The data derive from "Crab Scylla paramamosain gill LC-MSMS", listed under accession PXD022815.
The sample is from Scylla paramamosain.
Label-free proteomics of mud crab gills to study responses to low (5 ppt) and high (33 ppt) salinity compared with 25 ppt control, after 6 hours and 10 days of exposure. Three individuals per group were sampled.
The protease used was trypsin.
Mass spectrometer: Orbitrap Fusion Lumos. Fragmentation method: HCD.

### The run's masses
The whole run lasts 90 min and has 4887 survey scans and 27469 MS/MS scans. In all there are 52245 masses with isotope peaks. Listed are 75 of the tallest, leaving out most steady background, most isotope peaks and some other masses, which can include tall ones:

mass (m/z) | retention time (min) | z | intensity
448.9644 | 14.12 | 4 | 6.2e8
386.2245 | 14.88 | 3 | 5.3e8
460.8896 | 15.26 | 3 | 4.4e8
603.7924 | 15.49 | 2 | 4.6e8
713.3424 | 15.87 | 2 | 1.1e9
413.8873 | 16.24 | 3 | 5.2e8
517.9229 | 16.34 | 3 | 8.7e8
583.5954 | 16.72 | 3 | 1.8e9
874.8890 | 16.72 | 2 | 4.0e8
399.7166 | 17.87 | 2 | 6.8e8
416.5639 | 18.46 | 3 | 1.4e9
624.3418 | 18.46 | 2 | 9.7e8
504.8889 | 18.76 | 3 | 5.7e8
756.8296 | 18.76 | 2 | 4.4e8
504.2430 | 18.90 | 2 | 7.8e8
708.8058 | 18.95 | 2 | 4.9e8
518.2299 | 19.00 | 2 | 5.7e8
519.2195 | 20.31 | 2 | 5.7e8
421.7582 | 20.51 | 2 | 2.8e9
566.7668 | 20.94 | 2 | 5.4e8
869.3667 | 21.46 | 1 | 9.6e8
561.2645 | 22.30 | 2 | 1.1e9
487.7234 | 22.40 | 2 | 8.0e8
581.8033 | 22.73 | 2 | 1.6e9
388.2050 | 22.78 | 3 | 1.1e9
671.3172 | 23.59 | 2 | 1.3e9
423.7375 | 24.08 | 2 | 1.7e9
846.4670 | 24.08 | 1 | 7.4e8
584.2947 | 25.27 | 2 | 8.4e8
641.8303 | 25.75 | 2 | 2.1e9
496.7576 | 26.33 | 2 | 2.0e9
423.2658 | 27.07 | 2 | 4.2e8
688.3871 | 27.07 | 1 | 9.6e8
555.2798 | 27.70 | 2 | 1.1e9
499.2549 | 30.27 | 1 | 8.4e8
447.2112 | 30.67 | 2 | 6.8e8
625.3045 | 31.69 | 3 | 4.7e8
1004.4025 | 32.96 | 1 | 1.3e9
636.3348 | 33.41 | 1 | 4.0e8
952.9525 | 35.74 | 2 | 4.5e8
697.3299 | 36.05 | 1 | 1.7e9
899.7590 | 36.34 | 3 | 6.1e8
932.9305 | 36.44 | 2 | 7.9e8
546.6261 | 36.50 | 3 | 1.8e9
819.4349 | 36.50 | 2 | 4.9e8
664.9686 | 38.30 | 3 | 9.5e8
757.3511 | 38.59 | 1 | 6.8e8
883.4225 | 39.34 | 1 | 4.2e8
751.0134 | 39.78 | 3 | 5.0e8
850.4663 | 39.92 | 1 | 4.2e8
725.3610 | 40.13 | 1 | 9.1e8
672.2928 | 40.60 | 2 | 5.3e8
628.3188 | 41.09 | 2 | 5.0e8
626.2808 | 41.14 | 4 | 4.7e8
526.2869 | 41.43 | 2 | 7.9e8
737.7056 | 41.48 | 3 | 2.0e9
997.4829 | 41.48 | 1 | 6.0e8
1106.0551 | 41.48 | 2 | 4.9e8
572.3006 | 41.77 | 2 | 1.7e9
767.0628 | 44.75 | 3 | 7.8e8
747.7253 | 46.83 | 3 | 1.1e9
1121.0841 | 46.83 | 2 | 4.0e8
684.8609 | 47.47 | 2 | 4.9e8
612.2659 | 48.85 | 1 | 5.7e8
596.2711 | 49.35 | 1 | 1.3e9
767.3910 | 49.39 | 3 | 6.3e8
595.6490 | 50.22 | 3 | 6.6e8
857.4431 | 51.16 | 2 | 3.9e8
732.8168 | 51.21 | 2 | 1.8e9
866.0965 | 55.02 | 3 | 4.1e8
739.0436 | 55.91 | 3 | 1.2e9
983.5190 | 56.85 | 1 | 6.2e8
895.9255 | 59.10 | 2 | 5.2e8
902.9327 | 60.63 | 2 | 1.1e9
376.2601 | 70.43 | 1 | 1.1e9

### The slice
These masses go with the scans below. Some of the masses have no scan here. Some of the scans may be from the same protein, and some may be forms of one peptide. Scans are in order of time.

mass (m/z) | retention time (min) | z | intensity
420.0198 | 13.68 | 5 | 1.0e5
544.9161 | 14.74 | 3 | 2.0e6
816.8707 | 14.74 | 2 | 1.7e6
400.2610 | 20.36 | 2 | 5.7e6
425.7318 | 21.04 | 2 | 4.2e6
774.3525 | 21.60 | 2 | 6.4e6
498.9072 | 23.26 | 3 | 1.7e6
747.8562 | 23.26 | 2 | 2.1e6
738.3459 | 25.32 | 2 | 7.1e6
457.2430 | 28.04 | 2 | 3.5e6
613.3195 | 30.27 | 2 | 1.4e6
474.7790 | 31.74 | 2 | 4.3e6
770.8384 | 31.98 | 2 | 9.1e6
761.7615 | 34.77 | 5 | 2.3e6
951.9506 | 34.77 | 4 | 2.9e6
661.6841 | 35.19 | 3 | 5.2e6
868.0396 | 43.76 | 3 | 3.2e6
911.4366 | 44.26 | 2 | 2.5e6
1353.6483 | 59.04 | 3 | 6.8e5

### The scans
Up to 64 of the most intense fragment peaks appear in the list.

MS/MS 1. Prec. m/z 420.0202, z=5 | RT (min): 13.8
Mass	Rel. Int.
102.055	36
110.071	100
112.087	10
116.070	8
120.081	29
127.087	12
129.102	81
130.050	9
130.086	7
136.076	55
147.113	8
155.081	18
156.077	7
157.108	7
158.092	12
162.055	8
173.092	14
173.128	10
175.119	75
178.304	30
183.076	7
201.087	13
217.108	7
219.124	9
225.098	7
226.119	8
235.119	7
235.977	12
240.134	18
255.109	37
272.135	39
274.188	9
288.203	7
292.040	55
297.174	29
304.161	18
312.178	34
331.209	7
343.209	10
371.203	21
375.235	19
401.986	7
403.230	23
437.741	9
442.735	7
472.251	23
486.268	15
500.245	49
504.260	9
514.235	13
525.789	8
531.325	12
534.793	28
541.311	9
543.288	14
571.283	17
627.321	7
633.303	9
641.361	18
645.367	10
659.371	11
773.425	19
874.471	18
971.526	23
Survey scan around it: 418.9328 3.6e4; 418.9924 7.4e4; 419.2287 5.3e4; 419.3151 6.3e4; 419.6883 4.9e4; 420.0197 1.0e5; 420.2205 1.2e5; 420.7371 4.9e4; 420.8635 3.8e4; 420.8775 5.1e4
Fragment matches: imm(E) (102.055); imm(R-NH3) (112.087); y(1)-H2O (157.108); y(1)-NH3 (158.092); y(1) (175.119); b(2)-NH3 (255.109); b(2) (272.135); y(2) (304.161); a(3) (343.209); b(3) (371.203); y(3) (403.230); y(8)++ (437.741); a(4) (472.251); y(9)++ (486.268); b(4) (500.245); y(10)-H2O++ (525.789); y(4) (531.325); y(10)++ (534.793); a(5) (543.288); b(5) (571.283); y(5) (645.367); y(7) (773.425); y(8) (874.471); y(9) (971.526)
Leading candidate: DRVEAEAEKPPTGANKVER - 99%
Protein: protein-glutamine gamma-glutamyltransferase (O3P69_015979, A0AAW0T978)

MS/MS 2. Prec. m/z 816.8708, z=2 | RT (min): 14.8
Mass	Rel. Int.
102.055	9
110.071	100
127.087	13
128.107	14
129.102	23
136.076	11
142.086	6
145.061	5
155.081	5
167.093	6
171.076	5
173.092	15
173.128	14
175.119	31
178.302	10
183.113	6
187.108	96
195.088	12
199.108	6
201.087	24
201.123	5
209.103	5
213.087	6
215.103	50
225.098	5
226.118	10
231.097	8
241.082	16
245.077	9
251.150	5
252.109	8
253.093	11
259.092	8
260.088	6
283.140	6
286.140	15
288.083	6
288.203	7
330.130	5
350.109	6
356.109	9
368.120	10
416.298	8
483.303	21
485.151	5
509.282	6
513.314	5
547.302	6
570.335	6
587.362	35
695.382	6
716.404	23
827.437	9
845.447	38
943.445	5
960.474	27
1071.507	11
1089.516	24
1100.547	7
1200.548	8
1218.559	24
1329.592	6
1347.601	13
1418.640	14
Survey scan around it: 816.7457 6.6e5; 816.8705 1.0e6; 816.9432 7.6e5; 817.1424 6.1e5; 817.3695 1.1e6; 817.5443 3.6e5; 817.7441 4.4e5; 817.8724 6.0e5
Fragment matches: imm(E) (102.055); internal AE-CO (173.092); y(1) (175.119); a(2) (187.108); internal AE (201.087); b(2) (215.103); internal EE-CO (231.097); internal EE-H2O (241.082); internal ED (245.077); internal EE (259.092); b(3) (286.140); y(2) (288.203); internal AEE (330.130); y(3) (416.298); y(4)-NH3 (513.314); y(5)-NH3 (570.335); y(5) (587.362); y(6) (716.404); y(7)-H2O (827.437); y(7) (845.447); y(8)-NH3 (943.445); y(8) (960.474); y(9)-H2O (1071.507); y(9) (1089.516); y(10)-H2O (1200.548); y(10) (1218.559); y(11)-H2O (1329.592); y(11) (1347.601); y(12) (1418.640)
Leading candidate: DVAEEEDEEGNKIR - 99%
Protein: Calponin-homology (CH) domain-containing protein (O3P69_019218, A0AAW0SWZ8)

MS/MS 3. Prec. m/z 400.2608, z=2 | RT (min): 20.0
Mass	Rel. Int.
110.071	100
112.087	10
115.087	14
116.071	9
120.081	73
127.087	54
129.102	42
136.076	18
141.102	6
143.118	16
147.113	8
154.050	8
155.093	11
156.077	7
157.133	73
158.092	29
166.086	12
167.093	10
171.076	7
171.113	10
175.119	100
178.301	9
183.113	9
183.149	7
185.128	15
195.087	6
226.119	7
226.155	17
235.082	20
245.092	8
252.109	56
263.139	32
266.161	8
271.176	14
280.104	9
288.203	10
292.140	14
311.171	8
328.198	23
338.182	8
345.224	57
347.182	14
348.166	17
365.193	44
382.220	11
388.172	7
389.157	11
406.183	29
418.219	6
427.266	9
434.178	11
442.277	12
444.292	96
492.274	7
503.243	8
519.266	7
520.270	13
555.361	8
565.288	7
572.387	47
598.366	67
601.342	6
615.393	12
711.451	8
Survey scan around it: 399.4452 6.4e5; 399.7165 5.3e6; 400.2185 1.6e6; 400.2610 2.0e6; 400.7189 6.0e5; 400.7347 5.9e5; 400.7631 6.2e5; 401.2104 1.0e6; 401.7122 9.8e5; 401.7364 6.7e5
Fragment matches: imm(R-NH3) (112.087); y(1)-NH3 (158.092); y(1) (175.119); y(3)-NH3 (328.198); y(3) (345.224); y(4)-NH3 (427.266); y(4) (444.292); y(5)-NH3 (555.361); y(5) (572.387)
Leading candidate: QVKVVAR - 95%
Protein: protein-glutamine gamma-glutamyltransferase (O3P69_015979, A0AAW0T978)

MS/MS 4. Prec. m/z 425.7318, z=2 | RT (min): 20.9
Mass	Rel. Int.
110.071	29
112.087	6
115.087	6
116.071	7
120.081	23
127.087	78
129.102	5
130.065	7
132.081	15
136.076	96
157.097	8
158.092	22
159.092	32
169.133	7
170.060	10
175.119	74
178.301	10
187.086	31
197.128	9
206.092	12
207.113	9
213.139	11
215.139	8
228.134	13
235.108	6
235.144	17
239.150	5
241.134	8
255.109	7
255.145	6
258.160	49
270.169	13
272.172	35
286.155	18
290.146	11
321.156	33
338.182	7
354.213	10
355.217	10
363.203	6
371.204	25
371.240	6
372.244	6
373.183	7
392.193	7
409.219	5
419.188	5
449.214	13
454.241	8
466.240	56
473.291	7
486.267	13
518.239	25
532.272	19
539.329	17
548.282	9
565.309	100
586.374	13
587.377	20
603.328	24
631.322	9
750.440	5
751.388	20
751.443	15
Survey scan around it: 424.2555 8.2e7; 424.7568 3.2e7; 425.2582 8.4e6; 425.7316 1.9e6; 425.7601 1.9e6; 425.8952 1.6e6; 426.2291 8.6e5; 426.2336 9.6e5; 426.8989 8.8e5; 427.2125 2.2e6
Fragment matches: imm(R-NH3) (112.087); internal VG-CO (129.102); imm(Y) (136.076); internal VG (157.097); y(1)-NH3 (158.092); imm(W) (159.092); y(1) (175.119); internal AY-CO (207.113); internal VGA (228.134); internal AY (235.108); a(2) (258.160); b(2) (286.155); y(2)-NH3 (321.156); y(2) (338.182); y(3)-NH3 (392.193); y(3) (409.219); y(4)-NH3 (449.214); y(4) (466.240); y(5)-NH3 (548.282); y(5) (565.309); y(6) (751.388)
Leading candidate: VWVGAYR - 99%
Protein: protein-glutamine gamma-glutamyltransferase (O3P69_015979, A0AAW0T978)

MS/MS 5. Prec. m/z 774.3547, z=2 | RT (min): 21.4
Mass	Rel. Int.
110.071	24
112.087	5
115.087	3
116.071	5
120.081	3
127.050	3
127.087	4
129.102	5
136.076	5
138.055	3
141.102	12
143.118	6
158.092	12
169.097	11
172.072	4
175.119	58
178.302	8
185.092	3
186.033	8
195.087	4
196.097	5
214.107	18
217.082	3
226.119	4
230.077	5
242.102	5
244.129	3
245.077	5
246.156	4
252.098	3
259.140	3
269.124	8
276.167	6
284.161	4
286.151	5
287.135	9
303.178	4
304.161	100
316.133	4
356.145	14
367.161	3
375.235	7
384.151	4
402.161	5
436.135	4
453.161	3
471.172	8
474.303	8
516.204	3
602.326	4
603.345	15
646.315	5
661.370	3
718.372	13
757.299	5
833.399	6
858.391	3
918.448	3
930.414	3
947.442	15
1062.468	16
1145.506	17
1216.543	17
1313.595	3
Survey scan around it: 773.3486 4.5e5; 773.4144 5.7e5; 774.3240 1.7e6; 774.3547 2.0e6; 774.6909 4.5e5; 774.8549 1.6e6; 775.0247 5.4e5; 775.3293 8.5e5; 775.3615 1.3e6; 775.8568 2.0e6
Fragment matches: imm(R-NH3) (112.087); a(2) (143.118); y(1)-NH3 (158.092); y(1) (175.119); y(2)-NH3 (259.140); y(2) (276.167); internal PAM[Oxidation] (316.133); y(3) (375.235); y(4) (474.303); y(5) (603.345); y(6) (718.372); y(7) (833.399); y(8)-NH3 (930.414); y(8) (947.442); y(9) (1062.468); y(10)-CH4SO (1145.506); y(11)-CH4SO (1216.543); y(12)-CH4SO (1313.595)
Leading candidate: GLPAM[Oxidation]DNDDEVVTR - 99%
Protein: Calponin-homology (CH) domain-containing protein (O3P69_019218, A0AAW0SWZ8)

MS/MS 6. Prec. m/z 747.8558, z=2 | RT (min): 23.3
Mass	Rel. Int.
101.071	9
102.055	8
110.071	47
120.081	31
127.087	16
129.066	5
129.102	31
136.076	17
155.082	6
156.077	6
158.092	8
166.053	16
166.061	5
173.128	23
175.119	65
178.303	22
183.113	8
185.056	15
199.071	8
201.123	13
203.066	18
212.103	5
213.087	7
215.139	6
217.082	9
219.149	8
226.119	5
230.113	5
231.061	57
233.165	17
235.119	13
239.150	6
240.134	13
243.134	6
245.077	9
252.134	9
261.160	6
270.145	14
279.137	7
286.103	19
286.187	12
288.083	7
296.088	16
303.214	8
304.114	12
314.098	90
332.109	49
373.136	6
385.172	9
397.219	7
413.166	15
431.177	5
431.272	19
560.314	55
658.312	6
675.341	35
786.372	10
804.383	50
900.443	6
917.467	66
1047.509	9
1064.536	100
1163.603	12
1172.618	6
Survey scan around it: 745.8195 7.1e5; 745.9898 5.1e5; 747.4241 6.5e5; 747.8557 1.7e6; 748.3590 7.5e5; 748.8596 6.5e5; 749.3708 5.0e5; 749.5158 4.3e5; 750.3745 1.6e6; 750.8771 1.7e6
Fragment matches: imm(Q) (101.071); imm(E) (102.055); imm(F) (120.081); y(1)-NH3 (158.092); internal TV-CO (173.128); y(1) (175.119); internal TV-H2O (183.113); internal DT-H2O (199.071); internal TV (201.123); a(2) (203.066); internal LE-CO (215.139); internal DT (217.082); b(2) (231.061); internal FL-CO (233.165); internal LE (243.134); internal ED (245.077); internal FL (261.160); y(2)-NH3 (286.187); y(2) (303.214); a(3) (304.114); b(3)-H2O (314.098); b(3) (332.109); internal DEQ (373.136); b(4)-H2O (413.166); b(4) (431.177); y(3) (431.272); y(4) (560.314); y(5)-NH3 (658.312); y(5) (675.341); y(6)-H2O (786.372); y(6) (804.383); y(7)-NH3 (900.443); y(7) (917.467); y(8)-NH3 (1047.509); y(8) (1064.536); y(9) (1163.603)
Leading candidate: DDTVFLEDEQKR - 99%
Protein: protein-glutamine gamma-glutamyltransferase (O3P69_015979, A0AAW0T978)

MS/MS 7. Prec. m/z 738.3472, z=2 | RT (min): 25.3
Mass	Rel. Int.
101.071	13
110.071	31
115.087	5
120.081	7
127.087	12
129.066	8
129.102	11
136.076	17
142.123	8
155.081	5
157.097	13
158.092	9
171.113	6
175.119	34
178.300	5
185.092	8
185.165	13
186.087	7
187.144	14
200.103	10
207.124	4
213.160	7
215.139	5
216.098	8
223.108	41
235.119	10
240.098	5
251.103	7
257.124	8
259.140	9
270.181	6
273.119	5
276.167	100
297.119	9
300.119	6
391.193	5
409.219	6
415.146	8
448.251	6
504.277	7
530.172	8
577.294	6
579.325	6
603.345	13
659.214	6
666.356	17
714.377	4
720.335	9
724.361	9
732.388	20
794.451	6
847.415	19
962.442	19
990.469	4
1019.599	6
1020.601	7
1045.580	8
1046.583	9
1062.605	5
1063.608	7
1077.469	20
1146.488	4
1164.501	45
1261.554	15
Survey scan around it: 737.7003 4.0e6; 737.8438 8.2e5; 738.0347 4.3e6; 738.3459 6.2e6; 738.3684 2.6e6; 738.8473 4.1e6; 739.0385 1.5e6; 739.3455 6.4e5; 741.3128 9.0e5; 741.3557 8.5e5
Fragment matches: internal PS-CO (157.097); y(1)-NH3 (158.092); y(1) (175.119); internal PS (185.092); internal VL-CO (185.165); a(2) (187.144); internal VL (213.160); b(2) (215.139); y(2)-NH3 (259.140); y(2) (276.167); internal PSD (300.119); y(3) (391.193); internal PSDD (415.146); y(4) (504.277); internal PSDDD (530.172); y(5) (603.345); internal PSDDDE (659.214); y(6)-H2O (714.377); y(6) (732.388); y(7) (847.415); y(8) (962.442); y(9) (1077.469); y(10)-H2O (1146.488); y(10) (1164.501); y(11) (1261.554)
Leading candidate: ITPSDDDEVLDTR - 99%
Protein: Calponin-homology (CH) domain-containing protein (O3P69_019218, A0AAW0SWZ8)

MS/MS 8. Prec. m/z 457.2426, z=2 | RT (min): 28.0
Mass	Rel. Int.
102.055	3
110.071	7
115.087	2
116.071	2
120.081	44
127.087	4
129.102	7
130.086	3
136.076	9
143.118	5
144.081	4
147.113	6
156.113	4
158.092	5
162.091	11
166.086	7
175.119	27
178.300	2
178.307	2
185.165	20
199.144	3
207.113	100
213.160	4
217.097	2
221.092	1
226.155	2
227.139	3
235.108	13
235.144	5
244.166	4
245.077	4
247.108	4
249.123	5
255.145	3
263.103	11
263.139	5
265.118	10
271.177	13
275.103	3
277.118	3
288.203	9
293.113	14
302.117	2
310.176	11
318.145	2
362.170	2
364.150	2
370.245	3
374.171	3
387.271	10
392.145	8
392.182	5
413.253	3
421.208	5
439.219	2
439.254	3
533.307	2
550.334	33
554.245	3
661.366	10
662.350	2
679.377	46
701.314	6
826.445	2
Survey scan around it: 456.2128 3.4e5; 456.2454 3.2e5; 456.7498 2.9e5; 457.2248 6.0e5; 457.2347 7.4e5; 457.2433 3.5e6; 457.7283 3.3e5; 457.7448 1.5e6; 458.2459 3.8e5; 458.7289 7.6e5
Fragment matches: imm(E) (102.055); imm(F) (120.081); imm(Y) (136.076); y(1)-NH3 (158.092); y(1) (175.119); internal VI-CO (185.165); a(2) (207.113); internal VI (213.160); b(2)-H2O (217.097); b(2) (235.108); internal YV-CO (235.144); internal FE-CO (249.123); internal YV (263.139); internal EY-CO (265.118); y(2)-NH3 (271.177); internal EY-H2O (275.103); internal FE (277.118); y(2) (288.203); internal EY (293.113); b(3) (364.150); y(3)-NH3 (370.245); internal EYV-H2O (374.171); y(3) (387.271); internal EYV (392.182); y(4)-NH3 (533.307); y(4) (550.334); y(5)-H2O (661.366); y(5)-NH3 (662.350); y(5) (679.377); y(6) (826.445)
Leading candidate: SFEYVIR - 99%
Protein: Calponin-homology (CH) domain-containing protein (O3P69_019218, A0AAW0SWZ8)

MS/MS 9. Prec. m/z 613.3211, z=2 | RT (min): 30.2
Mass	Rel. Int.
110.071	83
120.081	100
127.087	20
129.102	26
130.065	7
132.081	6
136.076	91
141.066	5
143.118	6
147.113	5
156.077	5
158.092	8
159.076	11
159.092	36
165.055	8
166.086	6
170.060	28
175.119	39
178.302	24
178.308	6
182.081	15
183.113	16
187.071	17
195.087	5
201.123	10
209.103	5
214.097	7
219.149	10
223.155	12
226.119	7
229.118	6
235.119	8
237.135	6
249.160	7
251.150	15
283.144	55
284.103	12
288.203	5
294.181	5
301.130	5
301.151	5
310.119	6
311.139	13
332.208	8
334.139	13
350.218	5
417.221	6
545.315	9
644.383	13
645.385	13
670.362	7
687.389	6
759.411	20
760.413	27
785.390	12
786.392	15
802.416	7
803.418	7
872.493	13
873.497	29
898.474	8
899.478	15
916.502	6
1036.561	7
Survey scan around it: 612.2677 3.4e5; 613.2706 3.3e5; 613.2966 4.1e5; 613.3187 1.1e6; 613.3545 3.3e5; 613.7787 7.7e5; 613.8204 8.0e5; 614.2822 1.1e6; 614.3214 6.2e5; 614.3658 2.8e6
Fragment matches: imm(F) (120.081); imm(Y) (136.076); y(1)-NH3 (158.092); y(1) (175.119); y(3) (417.221); y(4) (545.315); y(5) (644.383); y(6) (759.411); y(7) (872.493)
Leading candidate: [Carbamyl]-FYIDVKQNR - 15%; FYIDVK[Carbamyl]QNR - 15%
Too few site-determining ions to place the modification firmly.
Protein: Transcriptional activator protein Pur-alpha (O3P69_001108, A0AAW0UP00), if the peptide is right

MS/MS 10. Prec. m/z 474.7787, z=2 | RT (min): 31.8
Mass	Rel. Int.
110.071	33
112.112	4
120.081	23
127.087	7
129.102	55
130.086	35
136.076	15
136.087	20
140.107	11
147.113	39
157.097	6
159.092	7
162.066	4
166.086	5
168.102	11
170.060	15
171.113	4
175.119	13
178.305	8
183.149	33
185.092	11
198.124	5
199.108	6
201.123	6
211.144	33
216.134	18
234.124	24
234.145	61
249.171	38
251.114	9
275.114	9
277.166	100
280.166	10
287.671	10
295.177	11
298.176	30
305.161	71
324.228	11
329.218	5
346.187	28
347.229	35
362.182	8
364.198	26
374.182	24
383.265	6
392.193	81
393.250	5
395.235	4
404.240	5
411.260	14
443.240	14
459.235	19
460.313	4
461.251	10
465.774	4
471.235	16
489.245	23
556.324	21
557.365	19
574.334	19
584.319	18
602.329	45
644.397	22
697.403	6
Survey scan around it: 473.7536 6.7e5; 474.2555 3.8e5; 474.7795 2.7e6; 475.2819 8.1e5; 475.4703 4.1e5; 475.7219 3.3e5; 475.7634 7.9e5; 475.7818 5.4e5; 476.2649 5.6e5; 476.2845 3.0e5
Fragment matches: imm(F) (120.081); a(1) (129.102); y(1)-NH3 (130.086); y(1) (147.113); b(1) (157.097); y(2)-H2O (216.134); y(2) (234.145); b(3) (383.265); parent-H2O++ (465.774); b(6)-H2O (697.403)
Leading candidate: [Carbamyl]-LIIAFNSK - 90%
Protein: protein-glutamine gamma-glutamyltransferase (O3P69_015979, A0AAW0T978)

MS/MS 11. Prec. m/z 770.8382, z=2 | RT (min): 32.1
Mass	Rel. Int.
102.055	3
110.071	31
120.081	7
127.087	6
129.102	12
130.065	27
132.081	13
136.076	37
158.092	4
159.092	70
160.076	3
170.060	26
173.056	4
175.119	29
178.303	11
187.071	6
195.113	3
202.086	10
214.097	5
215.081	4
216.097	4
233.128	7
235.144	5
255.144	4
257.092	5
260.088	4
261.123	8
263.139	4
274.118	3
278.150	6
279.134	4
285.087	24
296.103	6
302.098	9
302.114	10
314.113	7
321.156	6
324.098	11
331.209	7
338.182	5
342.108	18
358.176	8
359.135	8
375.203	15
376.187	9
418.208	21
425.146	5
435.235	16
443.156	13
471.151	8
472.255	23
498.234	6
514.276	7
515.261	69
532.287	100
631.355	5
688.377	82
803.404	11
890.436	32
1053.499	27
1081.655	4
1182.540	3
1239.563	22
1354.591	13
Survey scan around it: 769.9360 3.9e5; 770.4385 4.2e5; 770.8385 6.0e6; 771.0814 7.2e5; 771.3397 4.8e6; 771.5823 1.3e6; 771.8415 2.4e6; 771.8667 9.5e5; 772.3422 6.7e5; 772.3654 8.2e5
Fragment matches: imm(E) (102.055); imm(Y) (136.076); y(1)-NH3 (158.092); imm(W) (159.092); internal DG (173.056); y(1) (175.119); internal GE (187.071); internal PP (195.113); internal PY-CO (233.128); internal SDG (260.088); internal PY (261.123); a(2) (274.118); internal DGE (302.098); b(2) (302.114); y(2)-NH3 (321.156); y(2) (338.182); internal PPY (358.176); b(3) (359.135); y(3)-NH3 (418.208); y(3) (435.235); y(4)-H2O (514.276); y(4)-NH3 (515.261); y(4) (532.287); y(5) (631.355); y(6) (688.377); y(7) (803.404); y(8) (890.436); y(9) (1053.499); y(10) (1182.540); y(11) (1239.563); y(12) (1354.591)
Leading candidate: WDGEYSDGVPPYR - 99%
Protein: protein-glutamine gamma-glutamyltransferase (O3P69_015979, A0AAW0T978)

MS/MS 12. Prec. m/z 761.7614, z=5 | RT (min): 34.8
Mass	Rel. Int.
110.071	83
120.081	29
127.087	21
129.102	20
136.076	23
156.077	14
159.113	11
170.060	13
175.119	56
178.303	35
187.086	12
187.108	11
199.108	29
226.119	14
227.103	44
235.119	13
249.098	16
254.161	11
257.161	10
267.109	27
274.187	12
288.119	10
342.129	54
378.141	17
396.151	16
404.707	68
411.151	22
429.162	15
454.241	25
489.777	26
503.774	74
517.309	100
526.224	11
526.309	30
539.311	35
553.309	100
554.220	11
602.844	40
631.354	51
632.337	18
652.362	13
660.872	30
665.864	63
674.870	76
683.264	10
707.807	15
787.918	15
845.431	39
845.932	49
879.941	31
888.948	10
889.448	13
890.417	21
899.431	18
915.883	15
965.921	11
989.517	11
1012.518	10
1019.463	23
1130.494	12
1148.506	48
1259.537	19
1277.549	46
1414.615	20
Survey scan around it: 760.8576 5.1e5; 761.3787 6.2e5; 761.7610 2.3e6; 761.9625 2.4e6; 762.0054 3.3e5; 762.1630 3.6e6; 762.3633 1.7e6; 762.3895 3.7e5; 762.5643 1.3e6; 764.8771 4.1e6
Fragment matches: imm(H) (110.071); internal SV-CO (159.113); y(1) (175.119); internal SV (187.108); internal PE-CO (199.108); internal PE (227.103); internal EH-H2O (249.098); b(2) (254.161); y(2)-NH3 (257.161); internal EH (267.109); y(2) (274.187); internal SAE (288.119); internal PED (342.129); internal EEH-H2O (378.141); internal EEH (396.151); b(7)++ (404.707); internal SPED (429.162); b(8)++ (454.241); b(9)++ (503.774); y(5) (517.309); b(10)++ (553.309); b(11)++ (602.844); b(12)++ (631.354); y(6) (632.337); b(13)-H2O++ (665.864); b(13)++ (674.870); y(12)++ (707.807); b(15)++ (787.918); b(16)++ (845.431); b(16)++ isotope (845.932); b(17)-H2O++ (879.941); b(17)++ (888.948); b(17)++ isotope (889.448); y(8) (890.417); y(16)++ (915.883); b(9)-NH3 (989.517); y(9) (1019.463); y(10)-H2O (1130.494); y(10) (1148.506); y(11)-H2O (1259.537); y(11) (1277.549); y(12) (1414.615)
Leading candidate: RPGRPEDVVVVGSPEDSVVSAEEHEEEEEDGSVVR - 99%
Protein: Calponin-homology (CH) domain-containing protein (O3P69_019218, A0AAW0SWZ8)

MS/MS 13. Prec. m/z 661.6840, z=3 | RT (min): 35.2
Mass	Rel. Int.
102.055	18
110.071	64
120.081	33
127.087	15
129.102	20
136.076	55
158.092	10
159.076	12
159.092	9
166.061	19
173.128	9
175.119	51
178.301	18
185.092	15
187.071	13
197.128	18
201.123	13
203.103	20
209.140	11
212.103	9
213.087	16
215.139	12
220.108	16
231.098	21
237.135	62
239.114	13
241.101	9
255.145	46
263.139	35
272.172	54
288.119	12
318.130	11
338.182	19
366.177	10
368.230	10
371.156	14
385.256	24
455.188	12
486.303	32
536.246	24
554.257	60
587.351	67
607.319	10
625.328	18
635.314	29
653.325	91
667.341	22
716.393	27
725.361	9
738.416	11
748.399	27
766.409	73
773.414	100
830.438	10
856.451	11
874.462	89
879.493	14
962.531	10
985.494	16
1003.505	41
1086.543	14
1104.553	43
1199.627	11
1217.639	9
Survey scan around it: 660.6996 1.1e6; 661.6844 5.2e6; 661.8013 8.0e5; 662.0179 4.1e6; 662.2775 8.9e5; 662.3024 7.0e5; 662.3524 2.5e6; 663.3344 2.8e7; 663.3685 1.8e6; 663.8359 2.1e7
Fragment matches: imm(E) (102.055); imm(H) (110.071); y(1)-NH3 (158.092); internal TG (159.076); y(1) (175.119); internal TT-H2O (185.092); internal GE (187.071); internal LT-H2O (197.128); internal TT (203.103); a(2) (209.140); internal TE-H2O (213.087); internal LT (215.139); internal TE (231.098); b(2) (237.135); internal HT (239.114); y(2)-NH3 (255.145); y(2) (272.172); internal ETG (288.119); internal TTD (318.130); b(3) (338.182); y(3)-NH3 (368.230); y(3) (385.256); internal HTTD (455.188); y(4) (486.303); b(5)-H2O (536.246); b(5) (554.257); y(5) (587.351); b(12)-H2O++ (625.328); b(6)-H2O (635.314); b(6) (653.325); y(6) (716.393); a(7) (738.416); b(7)-H2O (748.399); b(7) (766.409); y(7) (773.414); y(8) (874.462); b(8) (879.493); b(9)-H2O (962.531); y(9)-H2O (985.494); y(9) (1003.505); y(10)-H2O (1086.543); y(10) (1104.553); y(11)-H2O (1199.627); y(11) (1217.639)
Leading candidate: VHTTDVLLTETGETTLPR - 99%
Protein: Calponin-homology (CH) domain-containing protein (O3P69_019218, A0AAW0SWZ8)

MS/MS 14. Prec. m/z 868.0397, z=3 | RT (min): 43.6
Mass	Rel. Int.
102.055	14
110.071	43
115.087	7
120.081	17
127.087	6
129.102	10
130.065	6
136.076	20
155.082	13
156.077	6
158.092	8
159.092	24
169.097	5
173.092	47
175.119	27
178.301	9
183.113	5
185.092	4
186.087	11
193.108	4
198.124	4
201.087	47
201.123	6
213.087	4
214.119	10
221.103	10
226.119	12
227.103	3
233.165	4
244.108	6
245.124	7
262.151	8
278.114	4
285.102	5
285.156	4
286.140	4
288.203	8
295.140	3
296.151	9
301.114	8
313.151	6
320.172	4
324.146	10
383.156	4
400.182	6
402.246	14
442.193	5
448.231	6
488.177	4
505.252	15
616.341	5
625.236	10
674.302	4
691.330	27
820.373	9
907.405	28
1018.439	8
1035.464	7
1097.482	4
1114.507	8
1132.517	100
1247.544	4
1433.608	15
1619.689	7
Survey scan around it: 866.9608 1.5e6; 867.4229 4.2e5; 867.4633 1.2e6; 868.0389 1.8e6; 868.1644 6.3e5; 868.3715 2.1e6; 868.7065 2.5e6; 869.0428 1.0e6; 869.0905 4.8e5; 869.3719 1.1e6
Fragment matches: imm(E) (102.055); imm(H) (110.071); y(1)-NH3 (158.092); imm(W) (159.092); a(2) (173.092); y(1) (175.119); internal DP-CO (185.092); internal NA (186.087); internal PQ-CO (198.124); b(2) (201.087); internal DP (213.087); internal VN (214.119); internal PQ (226.119); internal WG (244.108); y(2)-NH3 (245.124); y(2) (262.151); internal M[Oxidation]H (285.102); internal VNA (285.156); internal ADV (286.140); internal PQS-H2O (295.140); internal HW-CO (296.151); internal NAD (301.114); internal PQS (313.151); internal HW (324.146); internal VNAD (400.182); internal PQSE (442.193); y(3) (448.231); internal WGED (488.177); y(4) (505.252); y(5)-NH3 (674.302); y(5) (691.330); y(6) (820.373); y(7) (907.405); y(8)-NH3 (1018.439); y(8) (1035.464); y(9)-H2O (1114.507); y(9) (1132.517); y(10) (1247.544); y(12) (1433.608); y(13) (1619.689)
Leading candidate: AEVNADVM[Oxidation]HWGEDPQSEWGWSR - 99%
Protein: protein-glutamine gamma-glutamyltransferase (O3P69_015979, A0AAW0T978)

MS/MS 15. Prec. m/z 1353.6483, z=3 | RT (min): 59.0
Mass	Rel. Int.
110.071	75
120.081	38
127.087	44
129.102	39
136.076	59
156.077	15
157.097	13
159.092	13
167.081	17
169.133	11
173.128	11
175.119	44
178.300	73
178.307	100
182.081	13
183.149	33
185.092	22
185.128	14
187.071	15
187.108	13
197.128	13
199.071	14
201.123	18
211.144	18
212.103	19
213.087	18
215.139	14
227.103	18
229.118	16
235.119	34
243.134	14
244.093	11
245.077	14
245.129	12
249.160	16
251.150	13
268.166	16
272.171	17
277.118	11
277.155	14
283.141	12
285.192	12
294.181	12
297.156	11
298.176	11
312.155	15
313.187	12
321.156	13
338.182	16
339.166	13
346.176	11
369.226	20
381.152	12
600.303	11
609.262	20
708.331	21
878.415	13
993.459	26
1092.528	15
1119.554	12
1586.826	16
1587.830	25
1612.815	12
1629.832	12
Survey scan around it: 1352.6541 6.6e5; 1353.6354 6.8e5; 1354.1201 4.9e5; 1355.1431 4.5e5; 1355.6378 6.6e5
Fragment matches: no ion series assigned
Leading candidate: not identified

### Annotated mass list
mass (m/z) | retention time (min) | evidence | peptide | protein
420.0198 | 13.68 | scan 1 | DRVEAEAEKPPTGANKVER | protein-glutamine gamma-glutamyltransferase (A0AAW0T978)
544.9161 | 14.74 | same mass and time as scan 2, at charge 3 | DVAEEEDEEGNKIR | Calponin-homology (CH) domain-containing protein (A0AAW0SWZ8)
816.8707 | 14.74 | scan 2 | DVAEEEDEEGNKIR | Calponin-homology (CH) domain-containing protein (A0AAW0SWZ8)
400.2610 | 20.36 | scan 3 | QVKVVAR | protein-glutamine gamma-glutamyltransferase (A0AAW0T978)
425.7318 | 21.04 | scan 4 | VWVGAYR | protein-glutamine gamma-glutamyltransferase (A0AAW0T978)
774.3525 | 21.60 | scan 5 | GLPAM[Oxidation]DNDDEVVTR | Calponin-homology (CH) domain-containing protein (A0AAW0SWZ8)
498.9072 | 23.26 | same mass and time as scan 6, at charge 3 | DDTVFLEDEQKR | protein-glutamine gamma-glutamyltransferase (A0AAW0T978)
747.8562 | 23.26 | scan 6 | DDTVFLEDEQKR | protein-glutamine gamma-glutamyltransferase (A0AAW0T978)
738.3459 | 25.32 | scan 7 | ITPSDDDEVLDTR | Calponin-homology (CH) domain-containing protein (A0AAW0SWZ8)
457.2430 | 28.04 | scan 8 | SFEYVIR | Calponin-homology (CH) domain-containing protein (A0AAW0SWZ8)
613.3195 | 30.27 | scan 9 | [Carbamyl]-FYIDVKQNR (only a guess) | Transcriptional activator protein Pur-alpha (A0AAW0UP00), if the peptide is right
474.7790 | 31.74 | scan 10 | [Carbamyl]-LIIAFNSK | protein-glutamine gamma-glutamyltransferase (A0AAW0T978)
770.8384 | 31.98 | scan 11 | WDGEYSDGVPPYR | protein-glutamine gamma-glutamyltransferase (A0AAW0T978)
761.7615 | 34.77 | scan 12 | RPGRPEDVVVVGSPEDSVVSAEEHEEEEEDGSVVR | Calponin-homology (CH) domain-containing protein (A0AAW0SWZ8)
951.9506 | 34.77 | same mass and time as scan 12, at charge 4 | RPGRPEDVVVVGSPEDSVVSAEEHEEEEEDGSVVR | Calponin-homology (CH) domain-containing protein (A0AAW0SWZ8)
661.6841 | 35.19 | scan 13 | VHTTDVLLTETGETTLPR | Calponin-homology (CH) domain-containing protein (A0AAW0SWZ8)
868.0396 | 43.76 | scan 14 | AEVNADVM[Oxidation]HWGEDPQSEWGWSR | protein-glutamine gamma-glutamyltransferase (A0AAW0T978)
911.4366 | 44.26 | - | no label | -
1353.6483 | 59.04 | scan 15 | no label | -

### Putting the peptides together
- Scans 1, 3, 4, 6, 10, 11 and 14: 7 peptides of protein-glutamine gamma-glutamyltransferase (O3P69_015979, A0AAW0T978). These scans cover residues 29-47, 197-208, 219-225, 286-298, 445-466, 555-561 and 727-734 of its 751 residues.
- Scans 2, 5, 7, 8, 12 and 13: 6 peptides of Calponin-homology (CH) domain-containing protein (O3P69_019218, A0AAW0SWZ8). These scans cover residues 492-505, 594-606, 654-667, 696-702, 955-989 and 1084-1101 of its 3357 residues.